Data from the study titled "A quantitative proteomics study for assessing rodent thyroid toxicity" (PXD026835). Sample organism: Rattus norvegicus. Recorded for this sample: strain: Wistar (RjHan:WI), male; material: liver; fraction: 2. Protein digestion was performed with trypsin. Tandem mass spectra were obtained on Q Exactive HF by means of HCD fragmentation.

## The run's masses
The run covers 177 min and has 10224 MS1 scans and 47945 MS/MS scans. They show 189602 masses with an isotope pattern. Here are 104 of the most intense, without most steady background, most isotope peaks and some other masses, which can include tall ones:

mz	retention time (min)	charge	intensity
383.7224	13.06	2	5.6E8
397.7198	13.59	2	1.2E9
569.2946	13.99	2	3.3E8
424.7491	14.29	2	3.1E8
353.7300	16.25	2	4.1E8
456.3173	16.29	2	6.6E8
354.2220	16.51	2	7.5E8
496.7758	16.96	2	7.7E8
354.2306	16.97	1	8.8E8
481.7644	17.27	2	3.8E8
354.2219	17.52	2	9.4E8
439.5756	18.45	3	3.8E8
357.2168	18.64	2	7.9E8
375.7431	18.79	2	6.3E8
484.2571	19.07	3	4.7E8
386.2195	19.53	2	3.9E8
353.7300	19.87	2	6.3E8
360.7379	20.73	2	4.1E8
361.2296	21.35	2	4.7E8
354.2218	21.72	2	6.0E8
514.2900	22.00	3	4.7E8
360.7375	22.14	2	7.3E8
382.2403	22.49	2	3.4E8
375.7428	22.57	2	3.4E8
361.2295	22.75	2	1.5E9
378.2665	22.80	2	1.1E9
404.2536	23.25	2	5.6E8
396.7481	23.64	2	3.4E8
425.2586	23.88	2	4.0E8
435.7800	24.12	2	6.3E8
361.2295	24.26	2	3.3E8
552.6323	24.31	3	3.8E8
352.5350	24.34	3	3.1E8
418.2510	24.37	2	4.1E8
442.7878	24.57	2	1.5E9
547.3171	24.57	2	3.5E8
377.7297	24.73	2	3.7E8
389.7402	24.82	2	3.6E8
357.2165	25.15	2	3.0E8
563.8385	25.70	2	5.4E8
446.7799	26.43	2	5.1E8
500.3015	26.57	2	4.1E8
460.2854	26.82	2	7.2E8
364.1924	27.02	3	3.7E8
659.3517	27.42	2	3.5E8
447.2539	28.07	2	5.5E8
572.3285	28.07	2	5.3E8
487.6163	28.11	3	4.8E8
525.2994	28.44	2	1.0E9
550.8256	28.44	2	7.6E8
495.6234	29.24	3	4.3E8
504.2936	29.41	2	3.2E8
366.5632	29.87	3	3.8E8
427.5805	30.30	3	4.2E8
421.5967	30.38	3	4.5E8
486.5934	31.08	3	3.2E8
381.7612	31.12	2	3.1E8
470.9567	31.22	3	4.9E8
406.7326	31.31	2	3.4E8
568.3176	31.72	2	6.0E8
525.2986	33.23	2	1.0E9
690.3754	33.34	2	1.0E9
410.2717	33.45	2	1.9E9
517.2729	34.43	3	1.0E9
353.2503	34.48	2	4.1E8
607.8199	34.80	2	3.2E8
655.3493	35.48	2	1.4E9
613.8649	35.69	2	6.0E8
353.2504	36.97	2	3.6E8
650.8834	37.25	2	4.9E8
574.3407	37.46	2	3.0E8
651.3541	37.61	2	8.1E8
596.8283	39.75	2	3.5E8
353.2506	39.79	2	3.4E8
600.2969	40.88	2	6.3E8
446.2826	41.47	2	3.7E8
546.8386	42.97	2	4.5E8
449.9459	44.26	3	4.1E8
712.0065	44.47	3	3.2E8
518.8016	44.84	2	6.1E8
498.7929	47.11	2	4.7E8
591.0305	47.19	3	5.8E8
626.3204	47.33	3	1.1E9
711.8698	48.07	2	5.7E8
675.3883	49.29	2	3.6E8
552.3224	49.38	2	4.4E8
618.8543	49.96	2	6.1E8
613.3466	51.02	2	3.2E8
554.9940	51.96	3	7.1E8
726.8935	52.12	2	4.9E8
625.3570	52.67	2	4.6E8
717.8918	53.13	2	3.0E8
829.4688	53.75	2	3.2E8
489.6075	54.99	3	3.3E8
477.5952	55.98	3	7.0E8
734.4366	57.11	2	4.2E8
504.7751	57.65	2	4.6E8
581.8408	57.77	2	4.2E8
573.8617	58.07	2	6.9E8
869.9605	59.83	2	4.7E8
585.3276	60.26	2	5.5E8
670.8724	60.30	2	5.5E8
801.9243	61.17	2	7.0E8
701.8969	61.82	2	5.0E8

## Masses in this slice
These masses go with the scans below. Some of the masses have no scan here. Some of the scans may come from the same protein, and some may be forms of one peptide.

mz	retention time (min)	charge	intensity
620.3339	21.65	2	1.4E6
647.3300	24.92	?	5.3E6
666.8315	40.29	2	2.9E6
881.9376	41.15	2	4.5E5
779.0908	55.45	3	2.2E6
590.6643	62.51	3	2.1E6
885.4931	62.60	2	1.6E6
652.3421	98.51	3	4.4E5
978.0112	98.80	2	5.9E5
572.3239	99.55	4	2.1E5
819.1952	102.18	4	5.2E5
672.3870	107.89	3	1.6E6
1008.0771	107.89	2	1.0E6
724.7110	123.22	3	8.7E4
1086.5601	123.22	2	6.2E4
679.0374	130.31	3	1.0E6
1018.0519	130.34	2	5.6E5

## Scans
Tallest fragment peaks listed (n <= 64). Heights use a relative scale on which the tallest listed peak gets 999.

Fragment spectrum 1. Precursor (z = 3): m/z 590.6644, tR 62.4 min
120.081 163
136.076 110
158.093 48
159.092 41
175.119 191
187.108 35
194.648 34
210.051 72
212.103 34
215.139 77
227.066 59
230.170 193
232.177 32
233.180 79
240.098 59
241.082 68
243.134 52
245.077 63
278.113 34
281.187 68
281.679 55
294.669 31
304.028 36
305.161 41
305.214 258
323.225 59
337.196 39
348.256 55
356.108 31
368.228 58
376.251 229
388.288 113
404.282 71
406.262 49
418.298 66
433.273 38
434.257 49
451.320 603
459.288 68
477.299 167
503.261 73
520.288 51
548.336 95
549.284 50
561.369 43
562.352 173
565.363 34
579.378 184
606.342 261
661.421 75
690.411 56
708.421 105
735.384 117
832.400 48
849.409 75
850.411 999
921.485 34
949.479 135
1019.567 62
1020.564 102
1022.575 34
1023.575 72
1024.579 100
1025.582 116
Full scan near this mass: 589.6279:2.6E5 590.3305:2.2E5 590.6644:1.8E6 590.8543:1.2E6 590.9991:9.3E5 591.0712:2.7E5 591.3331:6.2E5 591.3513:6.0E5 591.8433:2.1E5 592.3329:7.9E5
Fragment assignments:
451.32: y1 +K[TMTpro]
579.38: y2 +Q
708.42: y3 +E
376.25: b1 +[TMTpro]-A
477.30: b2 +T
606.34: b3 +E
735.38: b4 +E
850.41: b5 +D
949.48: b6 +V
561.37: y2-H2O
562.35: y2-NH3
281.68: y2-NH3++
690.41: y3-H2O
459.29: b2-H2O
832.40: b5-H2O
348.26: a1
921.49: a6
215.14: internal-LE-CO
227.07: internal-ED-H2O
243.13: internal-LE
245.08: internal-ED
305.21: intact tag
ID: [TMTpro]-ATEEDVLEQK[TMTpro]
Match confidence: confident, 99%

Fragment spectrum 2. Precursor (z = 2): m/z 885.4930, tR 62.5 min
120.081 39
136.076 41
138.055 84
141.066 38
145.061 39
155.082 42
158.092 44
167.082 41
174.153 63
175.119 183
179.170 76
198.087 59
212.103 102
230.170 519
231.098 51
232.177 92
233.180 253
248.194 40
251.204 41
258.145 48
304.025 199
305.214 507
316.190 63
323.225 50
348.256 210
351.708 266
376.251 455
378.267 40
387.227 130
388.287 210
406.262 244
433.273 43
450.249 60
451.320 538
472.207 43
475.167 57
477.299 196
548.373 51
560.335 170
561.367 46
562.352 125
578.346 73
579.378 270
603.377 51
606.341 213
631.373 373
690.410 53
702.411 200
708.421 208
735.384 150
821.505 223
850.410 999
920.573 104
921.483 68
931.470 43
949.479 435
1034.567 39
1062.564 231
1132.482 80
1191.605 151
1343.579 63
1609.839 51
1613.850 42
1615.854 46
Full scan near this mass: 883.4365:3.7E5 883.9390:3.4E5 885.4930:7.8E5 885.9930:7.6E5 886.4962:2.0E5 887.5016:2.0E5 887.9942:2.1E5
Same neutral mass as scan 1, in a different charge state and at about the same time. Shared peaks include that scan's b2, b3, b4, b5, b6, y1, y2 and y3.
Fragment assignments:
451.32: y1 +K[TMTpro]
579.38: y2 +Q
708.42: y3 +E
821.51: y4 +L
920.57: y5 +V
376.25: b1 +[TMTpro]-A
477.30: b2 +T
606.34: b3 +E
735.38: b4 +E
850.41: b5 +D
949.48: b6 +V
1062.56: b7 +L
1191.61: b8 +E
561.37: y2-H2O
562.35: y2-NH3
690.41: y3-H2O
931.47: b6-H2O
348.26: a1
578.35: a3
921.48: a6
1034.57: a7
231.10: internal-TE
475.17: internal-TEED
305.21: intact tag
ID: [TMTpro]-ATEEDVLEQK[TMTpro]
Match confidence: confident, 99%

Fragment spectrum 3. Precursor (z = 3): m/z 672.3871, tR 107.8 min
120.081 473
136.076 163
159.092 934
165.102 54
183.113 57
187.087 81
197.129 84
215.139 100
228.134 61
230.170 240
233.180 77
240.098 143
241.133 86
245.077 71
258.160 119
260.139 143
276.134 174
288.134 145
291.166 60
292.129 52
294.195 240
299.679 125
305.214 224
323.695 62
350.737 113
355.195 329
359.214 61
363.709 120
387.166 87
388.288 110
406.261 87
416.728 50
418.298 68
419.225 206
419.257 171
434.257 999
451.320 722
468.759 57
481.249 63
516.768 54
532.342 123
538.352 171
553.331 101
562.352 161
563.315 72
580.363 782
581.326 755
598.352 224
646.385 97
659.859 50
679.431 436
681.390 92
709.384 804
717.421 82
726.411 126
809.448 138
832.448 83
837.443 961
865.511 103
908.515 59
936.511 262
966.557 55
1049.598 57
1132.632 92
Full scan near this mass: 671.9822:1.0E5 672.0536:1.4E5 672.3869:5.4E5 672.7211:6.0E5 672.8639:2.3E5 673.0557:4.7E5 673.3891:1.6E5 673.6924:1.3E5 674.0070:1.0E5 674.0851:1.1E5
Fragment assignments:
451.32: y1 +K[TMTpro]
580.36: y2 +E
679.43: y3 +V
865.51: y4 +W
966.56: y5 +T
434.26: b1 +[TMTpro]-E
581.33: b2 +F
709.38: b3 +Q
837.44: b4 +Q
936.51: b5 +V
1049.60: b6 +L
562.35: y2-H2O
563.32: b2-H2O
1132.63: b7-H2O
406.26: a1
553.33: a2
681.39: a3
809.45: a4
908.52: a5
197.13: internal-LT-H2O
215.14: internal-LT
228.13: internal-QV
260.14: internal-TW-CO
276.13: internal-FQ
288.13: internal-TW
120.08: imm. F
159.09: imm. W
305.21: intact tag
ID: [TMTpro]-EFQQVLTWVEK[TMTpro]
Match confidence: confident, 99%

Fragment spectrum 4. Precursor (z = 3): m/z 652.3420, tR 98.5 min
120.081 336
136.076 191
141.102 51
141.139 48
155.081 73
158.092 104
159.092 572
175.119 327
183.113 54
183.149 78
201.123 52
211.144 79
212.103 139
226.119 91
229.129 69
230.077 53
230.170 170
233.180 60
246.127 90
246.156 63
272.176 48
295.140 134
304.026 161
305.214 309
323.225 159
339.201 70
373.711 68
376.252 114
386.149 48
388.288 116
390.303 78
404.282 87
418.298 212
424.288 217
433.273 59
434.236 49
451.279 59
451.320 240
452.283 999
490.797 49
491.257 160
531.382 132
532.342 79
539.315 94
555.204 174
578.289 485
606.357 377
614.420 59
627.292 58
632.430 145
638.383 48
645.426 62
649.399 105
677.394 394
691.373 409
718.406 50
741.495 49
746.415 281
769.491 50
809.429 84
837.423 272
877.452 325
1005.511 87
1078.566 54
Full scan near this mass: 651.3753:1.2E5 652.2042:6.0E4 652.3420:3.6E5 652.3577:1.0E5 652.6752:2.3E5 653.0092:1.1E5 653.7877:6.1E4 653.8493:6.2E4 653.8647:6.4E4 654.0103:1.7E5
Fragment assignments:
175.12: y1 +R
246.16: y2 +A
434.24: y4 +ST
491.26: y5 +G
578.29: y6 +S
691.37: y7 +L
877.45: y8 +W
1005.51: y9 +Q
452.28: b1 +[TMTpro]-F
606.36: b3 +PG
677.39: b4 +A
837.42: b5 +C[Carbamidomethyl]
1078.57: b7 +LQ
158.09: y1-NH3
229.13: y2-NH3
424.29: a1
649.40: a4
809.43: a5
155.08: internal-PG
183.11: internal-LS-H2O
201.12: internal-LS
226.12: internal-PGA
386.15: internal-PGAC[Carbamidomethyl]
627.29: internal-PGAC[Carbamidomethyl]LQ
120.08: imm. F
159.09: imm. W
305.21: intact tag
ID: [TMTpro]-FPGAC[Carbamidomethyl]LQWLSGSTAR
Match confidence: confident, 99%

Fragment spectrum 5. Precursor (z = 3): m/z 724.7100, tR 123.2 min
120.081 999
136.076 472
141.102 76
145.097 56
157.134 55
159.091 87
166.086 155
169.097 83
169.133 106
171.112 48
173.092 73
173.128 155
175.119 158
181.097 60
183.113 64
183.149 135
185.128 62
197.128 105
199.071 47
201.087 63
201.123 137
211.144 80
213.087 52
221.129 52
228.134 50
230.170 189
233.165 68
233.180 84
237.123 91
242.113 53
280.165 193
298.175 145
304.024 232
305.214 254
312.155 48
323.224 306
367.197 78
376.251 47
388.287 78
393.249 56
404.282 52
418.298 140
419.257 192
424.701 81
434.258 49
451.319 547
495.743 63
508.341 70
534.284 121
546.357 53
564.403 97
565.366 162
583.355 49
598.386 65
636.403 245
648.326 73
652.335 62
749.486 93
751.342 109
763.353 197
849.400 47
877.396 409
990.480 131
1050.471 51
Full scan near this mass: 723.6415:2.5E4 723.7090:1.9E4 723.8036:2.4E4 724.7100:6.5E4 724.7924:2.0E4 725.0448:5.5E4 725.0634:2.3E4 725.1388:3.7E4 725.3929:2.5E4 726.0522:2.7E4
Fragment assignments:
166.09: y1 +F
237.12: y2 +A
419.26: b1 +[TMTpro]-N
534.28: b2 +D
648.33: b3 +N
763.35: b4 +D
877.40: b5 +N
990.48: b6 +I
849.40: a5
280.17: internal-LSP-H2O
298.18: internal-LSP
120.08: imm. F
305.21: intact tag
ID: [TMTpro]-NDNDNIFLSPLSISTAF
Match confidence: confident, 99%

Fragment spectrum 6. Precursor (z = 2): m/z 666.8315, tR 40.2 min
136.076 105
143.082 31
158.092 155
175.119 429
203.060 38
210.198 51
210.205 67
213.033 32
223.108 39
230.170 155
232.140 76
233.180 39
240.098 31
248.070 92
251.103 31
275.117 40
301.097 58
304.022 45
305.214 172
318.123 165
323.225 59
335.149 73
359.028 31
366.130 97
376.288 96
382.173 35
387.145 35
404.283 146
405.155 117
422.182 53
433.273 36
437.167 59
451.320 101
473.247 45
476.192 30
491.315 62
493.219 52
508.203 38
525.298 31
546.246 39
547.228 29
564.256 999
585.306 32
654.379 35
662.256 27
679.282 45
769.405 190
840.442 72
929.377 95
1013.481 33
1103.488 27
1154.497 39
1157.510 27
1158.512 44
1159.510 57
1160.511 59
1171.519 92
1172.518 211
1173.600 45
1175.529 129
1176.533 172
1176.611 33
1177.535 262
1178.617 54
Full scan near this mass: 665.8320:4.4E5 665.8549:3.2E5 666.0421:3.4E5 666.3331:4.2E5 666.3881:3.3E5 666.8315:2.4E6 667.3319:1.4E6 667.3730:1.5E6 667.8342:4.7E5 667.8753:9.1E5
Fragment assignments:
175.12: y1 +R
335.15: y2 +C[Carbamidomethyl]
422.18: y3 +S
493.22: y4 +A
564.26: y5 +A
679.28: y6 +D
929.38: y8 +SY
404.28: b1 +[TMTpro]-V
491.32: b2 +S
654.38: b3 +Y
769.41: b4 +D
840.44: b5 +A
158.09: y1-NH3
318.12: y2-NH3
405.16: y3-NH3
476.19: y4-NH3
546.25: y5-H2O
547.23: y5-NH3
662.26: y6-NH3
376.29: a1
143.08: internal-AA
223.11: internal-SY-CO
248.07: internal-SC[Carbamidomethyl]
251.10: internal-SY
366.13: internal-SYD
437.17: internal-SYDA
136.08: imm. Y
305.21: intact tag
ID: [TMTpro]-VSYDAASC[Carbamidomethyl]R
Match confidence: confident, 99%

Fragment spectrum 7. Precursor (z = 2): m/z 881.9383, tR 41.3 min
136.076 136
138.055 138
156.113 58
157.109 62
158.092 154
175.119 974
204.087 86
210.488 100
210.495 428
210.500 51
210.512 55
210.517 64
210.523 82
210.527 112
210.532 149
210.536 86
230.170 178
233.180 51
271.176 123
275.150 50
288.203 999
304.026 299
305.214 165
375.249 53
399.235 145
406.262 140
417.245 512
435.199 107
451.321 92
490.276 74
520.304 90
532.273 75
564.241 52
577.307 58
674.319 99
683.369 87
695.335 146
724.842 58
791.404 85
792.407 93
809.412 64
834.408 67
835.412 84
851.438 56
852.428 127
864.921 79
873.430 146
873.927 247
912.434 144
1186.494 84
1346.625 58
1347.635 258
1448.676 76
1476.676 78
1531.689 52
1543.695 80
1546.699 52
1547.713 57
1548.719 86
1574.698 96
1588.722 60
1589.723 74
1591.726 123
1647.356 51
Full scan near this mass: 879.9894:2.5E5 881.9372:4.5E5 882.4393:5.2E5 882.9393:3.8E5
Fragment assignments:
175.12: y1 +R
288.20: y2 +I
417.25: y3 +E
532.27: y4 +D
695.34: y5 +Y
851.44: y6 +R
406.26: b1 +[TMTpro]-T
520.30: b2 +N
683.37: b3 +Y
912.43: b5 +ND
1346.63: b8 +RYD
157.11: y1-H2O
158.09: y1-NH3
271.18: y2-NH3
399.24: y3-H2O
834.41: y6-NH3
873.43: precursor-NH3++
435.20: internal-DRY
564.24: internal-RYDE
136.08: imm. Y
305.21: intact tag
873.93: precursor-NH3++ 13C
ID: [TMTpro]-TNYNDRYDEIR
Match confidence: confident, 99%

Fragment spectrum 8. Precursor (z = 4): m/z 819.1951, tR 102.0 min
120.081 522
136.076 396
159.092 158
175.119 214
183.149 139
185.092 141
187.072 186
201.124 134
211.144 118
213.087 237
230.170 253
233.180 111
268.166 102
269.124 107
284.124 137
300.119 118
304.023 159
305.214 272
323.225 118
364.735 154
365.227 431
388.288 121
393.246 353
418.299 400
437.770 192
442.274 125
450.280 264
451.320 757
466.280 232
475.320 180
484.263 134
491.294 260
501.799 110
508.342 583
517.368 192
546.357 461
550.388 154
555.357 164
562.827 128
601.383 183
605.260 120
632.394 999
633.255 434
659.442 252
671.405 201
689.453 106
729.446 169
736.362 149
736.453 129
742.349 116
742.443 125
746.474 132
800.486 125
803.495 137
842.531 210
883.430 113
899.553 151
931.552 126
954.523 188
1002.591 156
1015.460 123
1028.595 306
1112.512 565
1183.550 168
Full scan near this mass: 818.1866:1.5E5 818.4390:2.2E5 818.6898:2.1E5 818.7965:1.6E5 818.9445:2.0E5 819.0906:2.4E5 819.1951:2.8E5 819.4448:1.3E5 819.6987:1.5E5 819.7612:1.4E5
Fragment assignments:
451.32: y1 +K[TMTpro]
508.34: y2 +G
671.41: y3 +Y
742.44: y4 +A
954.52: y6 +PD
418.30: b1 +[TMTpro]-L
475.32: b2 +G
546.36: b3 +A
659.44: b4 +L
746.47: b5 +S
803.50: b6 +G
931.55: b8 +AG
1002.59: b9 +A
284.12: internal-PDA
120.08: imm. F
136.08: imm. Y
305.21: intact tag
ID: [TMTpro]-LGALSGAGALSLATYGAHGAQFPDAYGK[TMTpro] at M+1
Match confidence: fairly confident, 90%

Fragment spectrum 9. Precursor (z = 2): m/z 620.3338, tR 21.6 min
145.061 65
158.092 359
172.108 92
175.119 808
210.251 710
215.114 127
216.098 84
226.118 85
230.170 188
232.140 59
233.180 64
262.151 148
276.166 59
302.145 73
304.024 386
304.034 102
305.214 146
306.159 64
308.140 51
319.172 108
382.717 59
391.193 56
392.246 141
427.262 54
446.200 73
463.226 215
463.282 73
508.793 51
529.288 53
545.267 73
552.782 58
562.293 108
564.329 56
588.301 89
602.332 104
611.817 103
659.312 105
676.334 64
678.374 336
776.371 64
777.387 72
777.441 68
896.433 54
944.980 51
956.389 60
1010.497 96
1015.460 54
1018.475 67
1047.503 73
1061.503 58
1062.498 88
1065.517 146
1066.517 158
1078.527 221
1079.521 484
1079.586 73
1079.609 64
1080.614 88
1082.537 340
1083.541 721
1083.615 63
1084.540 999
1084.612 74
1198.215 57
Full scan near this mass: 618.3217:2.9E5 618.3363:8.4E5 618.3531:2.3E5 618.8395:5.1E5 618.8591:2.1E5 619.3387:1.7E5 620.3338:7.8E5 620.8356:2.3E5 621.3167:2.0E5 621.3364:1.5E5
Fragment assignments:
175.12: y1 +R
232.14: y2 +G
319.17: y3 +S
463.23: y5 +GS
562.29: y6 +V
676.33: y7 +N
777.39: y8 +T
392.25: b1 +[TMTpro]-S
463.28: b2 +A
564.33: b3 +T
678.37: b4 +N
777.44: b5 +V
158.09: y1-NH3
215.11: y2-NH3
302.15: y3-NH3
446.20: y5-NH3
545.27: y6-NH3
659.31: y7-NH3
611.82: precursor-NH3++
305.21: intact tag
ID: [TMTpro]-SATNVGSSGR
Match confidence: confident, 99%

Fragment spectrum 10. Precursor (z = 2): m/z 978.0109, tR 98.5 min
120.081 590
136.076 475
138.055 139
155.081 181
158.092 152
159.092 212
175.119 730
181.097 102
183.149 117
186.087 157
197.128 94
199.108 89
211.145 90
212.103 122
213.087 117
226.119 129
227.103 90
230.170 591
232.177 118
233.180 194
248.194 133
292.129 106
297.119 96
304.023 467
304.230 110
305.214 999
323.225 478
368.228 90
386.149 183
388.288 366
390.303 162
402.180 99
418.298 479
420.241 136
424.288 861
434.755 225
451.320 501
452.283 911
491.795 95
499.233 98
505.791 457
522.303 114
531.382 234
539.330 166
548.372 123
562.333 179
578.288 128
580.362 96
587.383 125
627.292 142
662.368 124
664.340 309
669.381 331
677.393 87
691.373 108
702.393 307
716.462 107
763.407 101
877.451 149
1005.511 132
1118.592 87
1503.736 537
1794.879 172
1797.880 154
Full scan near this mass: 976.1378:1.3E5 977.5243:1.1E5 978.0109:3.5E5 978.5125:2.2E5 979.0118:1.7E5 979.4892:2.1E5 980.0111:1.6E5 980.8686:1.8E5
Same neutral mass as scan 4, at another charge and at about the same time. Recurring here: scan 4's b1, b4, y1, y6, y7, y8 and y9.
Fragment assignments:
175.12: y1 +R
578.29: y6
691.37: y7 +L
877.45: y8 +W
1005.51: y9 +Q
1118.59: y10 +L
1503.74: y14
452.28: b1 +[TMTpro]-F
677.39: b4 +PGA
158.09: y1-NH3
424.29: a1
226.12: internal-PGA
386.15: internal-PGAC[Carbamidomethyl]
402.18: internal-C[Carbamidomethyl]LQ
499.23: internal-PGAC[Carbamidomethyl]L
627.29: internal-PGAC[Carbamidomethyl]LQ
120.08: imm. F
159.09: imm. W
305.21: intact tag
ID: [TMTpro]-FPGAC[Carbamidomethyl]LQWLSGSTAR
Match confidence: confident, 99%

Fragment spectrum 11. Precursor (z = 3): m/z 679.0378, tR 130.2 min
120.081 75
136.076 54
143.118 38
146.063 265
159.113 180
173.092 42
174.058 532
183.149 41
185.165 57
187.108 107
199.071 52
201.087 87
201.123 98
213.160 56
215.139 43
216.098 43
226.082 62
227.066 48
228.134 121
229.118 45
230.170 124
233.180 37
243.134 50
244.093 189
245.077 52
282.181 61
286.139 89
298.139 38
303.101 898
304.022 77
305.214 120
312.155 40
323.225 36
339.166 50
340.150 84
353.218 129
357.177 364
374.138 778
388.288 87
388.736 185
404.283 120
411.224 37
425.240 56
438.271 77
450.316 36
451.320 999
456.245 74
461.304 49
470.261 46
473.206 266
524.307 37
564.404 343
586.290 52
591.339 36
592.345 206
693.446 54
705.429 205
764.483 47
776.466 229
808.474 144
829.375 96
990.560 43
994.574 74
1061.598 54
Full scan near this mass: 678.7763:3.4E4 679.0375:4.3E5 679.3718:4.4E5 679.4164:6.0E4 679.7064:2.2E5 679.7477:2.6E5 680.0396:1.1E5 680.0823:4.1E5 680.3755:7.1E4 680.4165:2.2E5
Fragment assignments:
451.32: y1 +K[TMTpro]
564.40: y2 +L
808.47: y4 +ED
994.57: y6 +SV
174.06: b1 +[Acetyl]-M
303.10: b2 +E
374.14: b3 +A
473.21: b4 +V
586.29: b5 +L
829.38: b7 +NE
146.06: a1
159.11: internal-VS-CO
173.09: internal-EA-CO
185.17: internal-VL-CO
187.11: internal-VS
201.09: internal-EA
201.12: internal-VE-CO
213.16: internal-VL
215.14: internal-EL-CO
216.10: internal-NE-CO
226.08: internal-NE-H2O
227.07: internal-ED-H2O
228.13: internal-LN
229.12: internal-VE
243.13: internal-EL
244.09: internal-NE
245.08: internal-ED
339.17: internal-LNE-H2O
357.18: internal-LNE
456.25: internal-VLNE
470.26: internal-LNEL
305.21: intact tag
ID: [Acetyl]-MEAVLNELVSVEDLK[TMTpro]
Match confidence: confident, 98%

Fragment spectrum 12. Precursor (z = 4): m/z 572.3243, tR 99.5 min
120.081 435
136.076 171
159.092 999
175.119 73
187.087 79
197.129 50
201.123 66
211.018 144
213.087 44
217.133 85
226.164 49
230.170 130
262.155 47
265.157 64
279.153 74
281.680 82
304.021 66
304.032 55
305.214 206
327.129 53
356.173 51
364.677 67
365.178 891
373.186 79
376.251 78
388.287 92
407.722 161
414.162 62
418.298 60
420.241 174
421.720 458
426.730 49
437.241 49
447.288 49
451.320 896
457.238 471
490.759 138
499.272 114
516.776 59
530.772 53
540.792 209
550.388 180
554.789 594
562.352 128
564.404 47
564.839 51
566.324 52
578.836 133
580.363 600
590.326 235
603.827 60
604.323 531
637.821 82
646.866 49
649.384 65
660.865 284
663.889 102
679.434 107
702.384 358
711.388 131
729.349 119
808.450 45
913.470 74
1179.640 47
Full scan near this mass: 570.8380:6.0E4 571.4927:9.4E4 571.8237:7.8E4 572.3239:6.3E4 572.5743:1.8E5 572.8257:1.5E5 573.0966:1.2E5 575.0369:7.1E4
Relative to scan 3, the neutral mass is about 271.13 Da heavier. The peaks in common include that scan's y1, y2 and y3.
Fragment assignments:
451.32: y1 +K[TMTpro]
226.16: y1++
580.36: y2 +E
679.43: y3 +V
420.24: b1 +[TMTpro]-D
426.73: b4++ +REF
490.76: b5++ +Q
554.79: b6++ +Q
604.32: b7++ +V
660.87: b8++ +L
711.39: b9++ +T
562.35: y2-H2O
281.68: y2-H2O++
702.38: b9-H2O++
120.08: imm. F
159.09: imm. W
305.21: intact tag
ID: [TMTpro]-DREFQQVLTWVEK[TMTpro]
Match confidence: confident, 99%

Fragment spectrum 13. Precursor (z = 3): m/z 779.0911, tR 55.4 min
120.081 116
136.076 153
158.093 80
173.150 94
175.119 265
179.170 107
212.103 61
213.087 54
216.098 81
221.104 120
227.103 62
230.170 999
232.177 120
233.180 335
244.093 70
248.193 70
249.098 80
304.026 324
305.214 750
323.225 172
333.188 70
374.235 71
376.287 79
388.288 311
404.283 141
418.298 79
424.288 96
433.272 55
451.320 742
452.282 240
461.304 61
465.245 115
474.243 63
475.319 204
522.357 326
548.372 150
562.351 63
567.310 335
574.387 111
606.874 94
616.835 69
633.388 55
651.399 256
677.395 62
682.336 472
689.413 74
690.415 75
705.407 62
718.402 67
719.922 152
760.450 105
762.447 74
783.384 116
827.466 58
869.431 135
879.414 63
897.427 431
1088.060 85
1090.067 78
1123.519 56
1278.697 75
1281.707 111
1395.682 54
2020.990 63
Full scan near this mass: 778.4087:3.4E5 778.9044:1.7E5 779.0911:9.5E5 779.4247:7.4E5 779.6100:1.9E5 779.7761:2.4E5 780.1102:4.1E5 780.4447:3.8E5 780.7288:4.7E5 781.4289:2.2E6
Fragment assignments:
451.32: y1 +K[TMTpro]
522.36: y2 +A
651.40: y3 +E
606.87: y5++ +K[TMTpro]E
719.92: y7++ +PE
827.47: y9++ +TN
452.28: b1 +[TMTpro]-F
567.31: b2 +D
682.34: b3 +D
783.38: b4 +T
897.43: b5 +N
1123.52: b7 +PE
633.39: y3-H2O
879.41: b5-H2O
424.29: a1
869.43: a5
120.08: imm. F
305.21: intact tag
ID: [TMTpro]-FDDTNPEK[TMTpro]EEAK[TMTpro]
Match confidence: confident, 99%

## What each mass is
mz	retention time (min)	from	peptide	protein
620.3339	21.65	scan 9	[TMTpro]-SATNVGSSGR	Sec61b
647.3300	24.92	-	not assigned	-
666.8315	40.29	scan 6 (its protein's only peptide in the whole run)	[TMTpro]-VSYDAASC[Carbamidomethyl]R	Ca5a (rests on one peptide)
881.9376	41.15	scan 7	[TMTpro]-TNYNDRYDEIR	Rpl7a
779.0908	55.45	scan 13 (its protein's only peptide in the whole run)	[TMTpro]-FDDTNPEK[TMTpro]EEAK[TMTpro]	Qars1 (rests on one peptide)
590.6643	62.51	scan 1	[TMTpro]-ATEEDVLEQK[TMTpro]	Antithrombin-III (A6ID68)
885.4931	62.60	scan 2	[TMTpro]-ATEEDVLEQK[TMTpro]	Antithrombin-III (A6ID68)
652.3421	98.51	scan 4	[TMTpro]-FPGAC[Carbamidomethyl]LQWLSGSTAR	Cyp4a2
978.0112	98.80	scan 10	[TMTpro]-FPGAC[Carbamidomethyl]LQWLSGSTAR	Cyp4a2
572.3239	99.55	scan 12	[TMTpro]-DREFQQVLTWVEK[TMTpro]	Cyp4a2 (or a close relative)
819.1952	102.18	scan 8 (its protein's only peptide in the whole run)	[TMTpro]-LGALSGAGALSLATYGAHGAQFPDAYGK[TMTpro] at M+1	Transmembrane protein 256 (A6HFU5) (rests on one peptide)
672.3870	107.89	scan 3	[TMTpro]-EFQQVLTWVEK[TMTpro]	Cyp4a2 (or a close relative)
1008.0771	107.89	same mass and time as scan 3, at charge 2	[TMTpro]-EFQQVLTWVEK[TMTpro]	Cyp4a2 (or a close relative)
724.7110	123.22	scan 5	[TMTpro]-NDNDNIFLSPLSISTAF	Antithrombin-III (A6ID68)
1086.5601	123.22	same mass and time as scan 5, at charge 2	[TMTpro]-NDNDNIFLSPLSISTAF	Antithrombin-III (A6ID68)
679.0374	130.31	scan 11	[Acetyl]-MEAVLNELVSVEDLK[TMTpro]	Fis1
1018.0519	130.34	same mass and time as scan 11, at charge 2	[Acetyl]-MEAVLNELVSVEDLK[TMTpro]	Fis1

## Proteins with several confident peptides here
- Scans 1, 2 and 5: 2 peptides of Antithrombin-III (rCG_45963, A6ID68). These scans cover residues 31-40 and 72-88 of its 433 residues.
- Scans 3, 4, 10 and 12: 3 peptides of Cytochrome P450 4A2 (Cyp4a2, P20816). These scans cover residues 66-93 of its 504 residues. 2 of the peptides could also come from a close relative.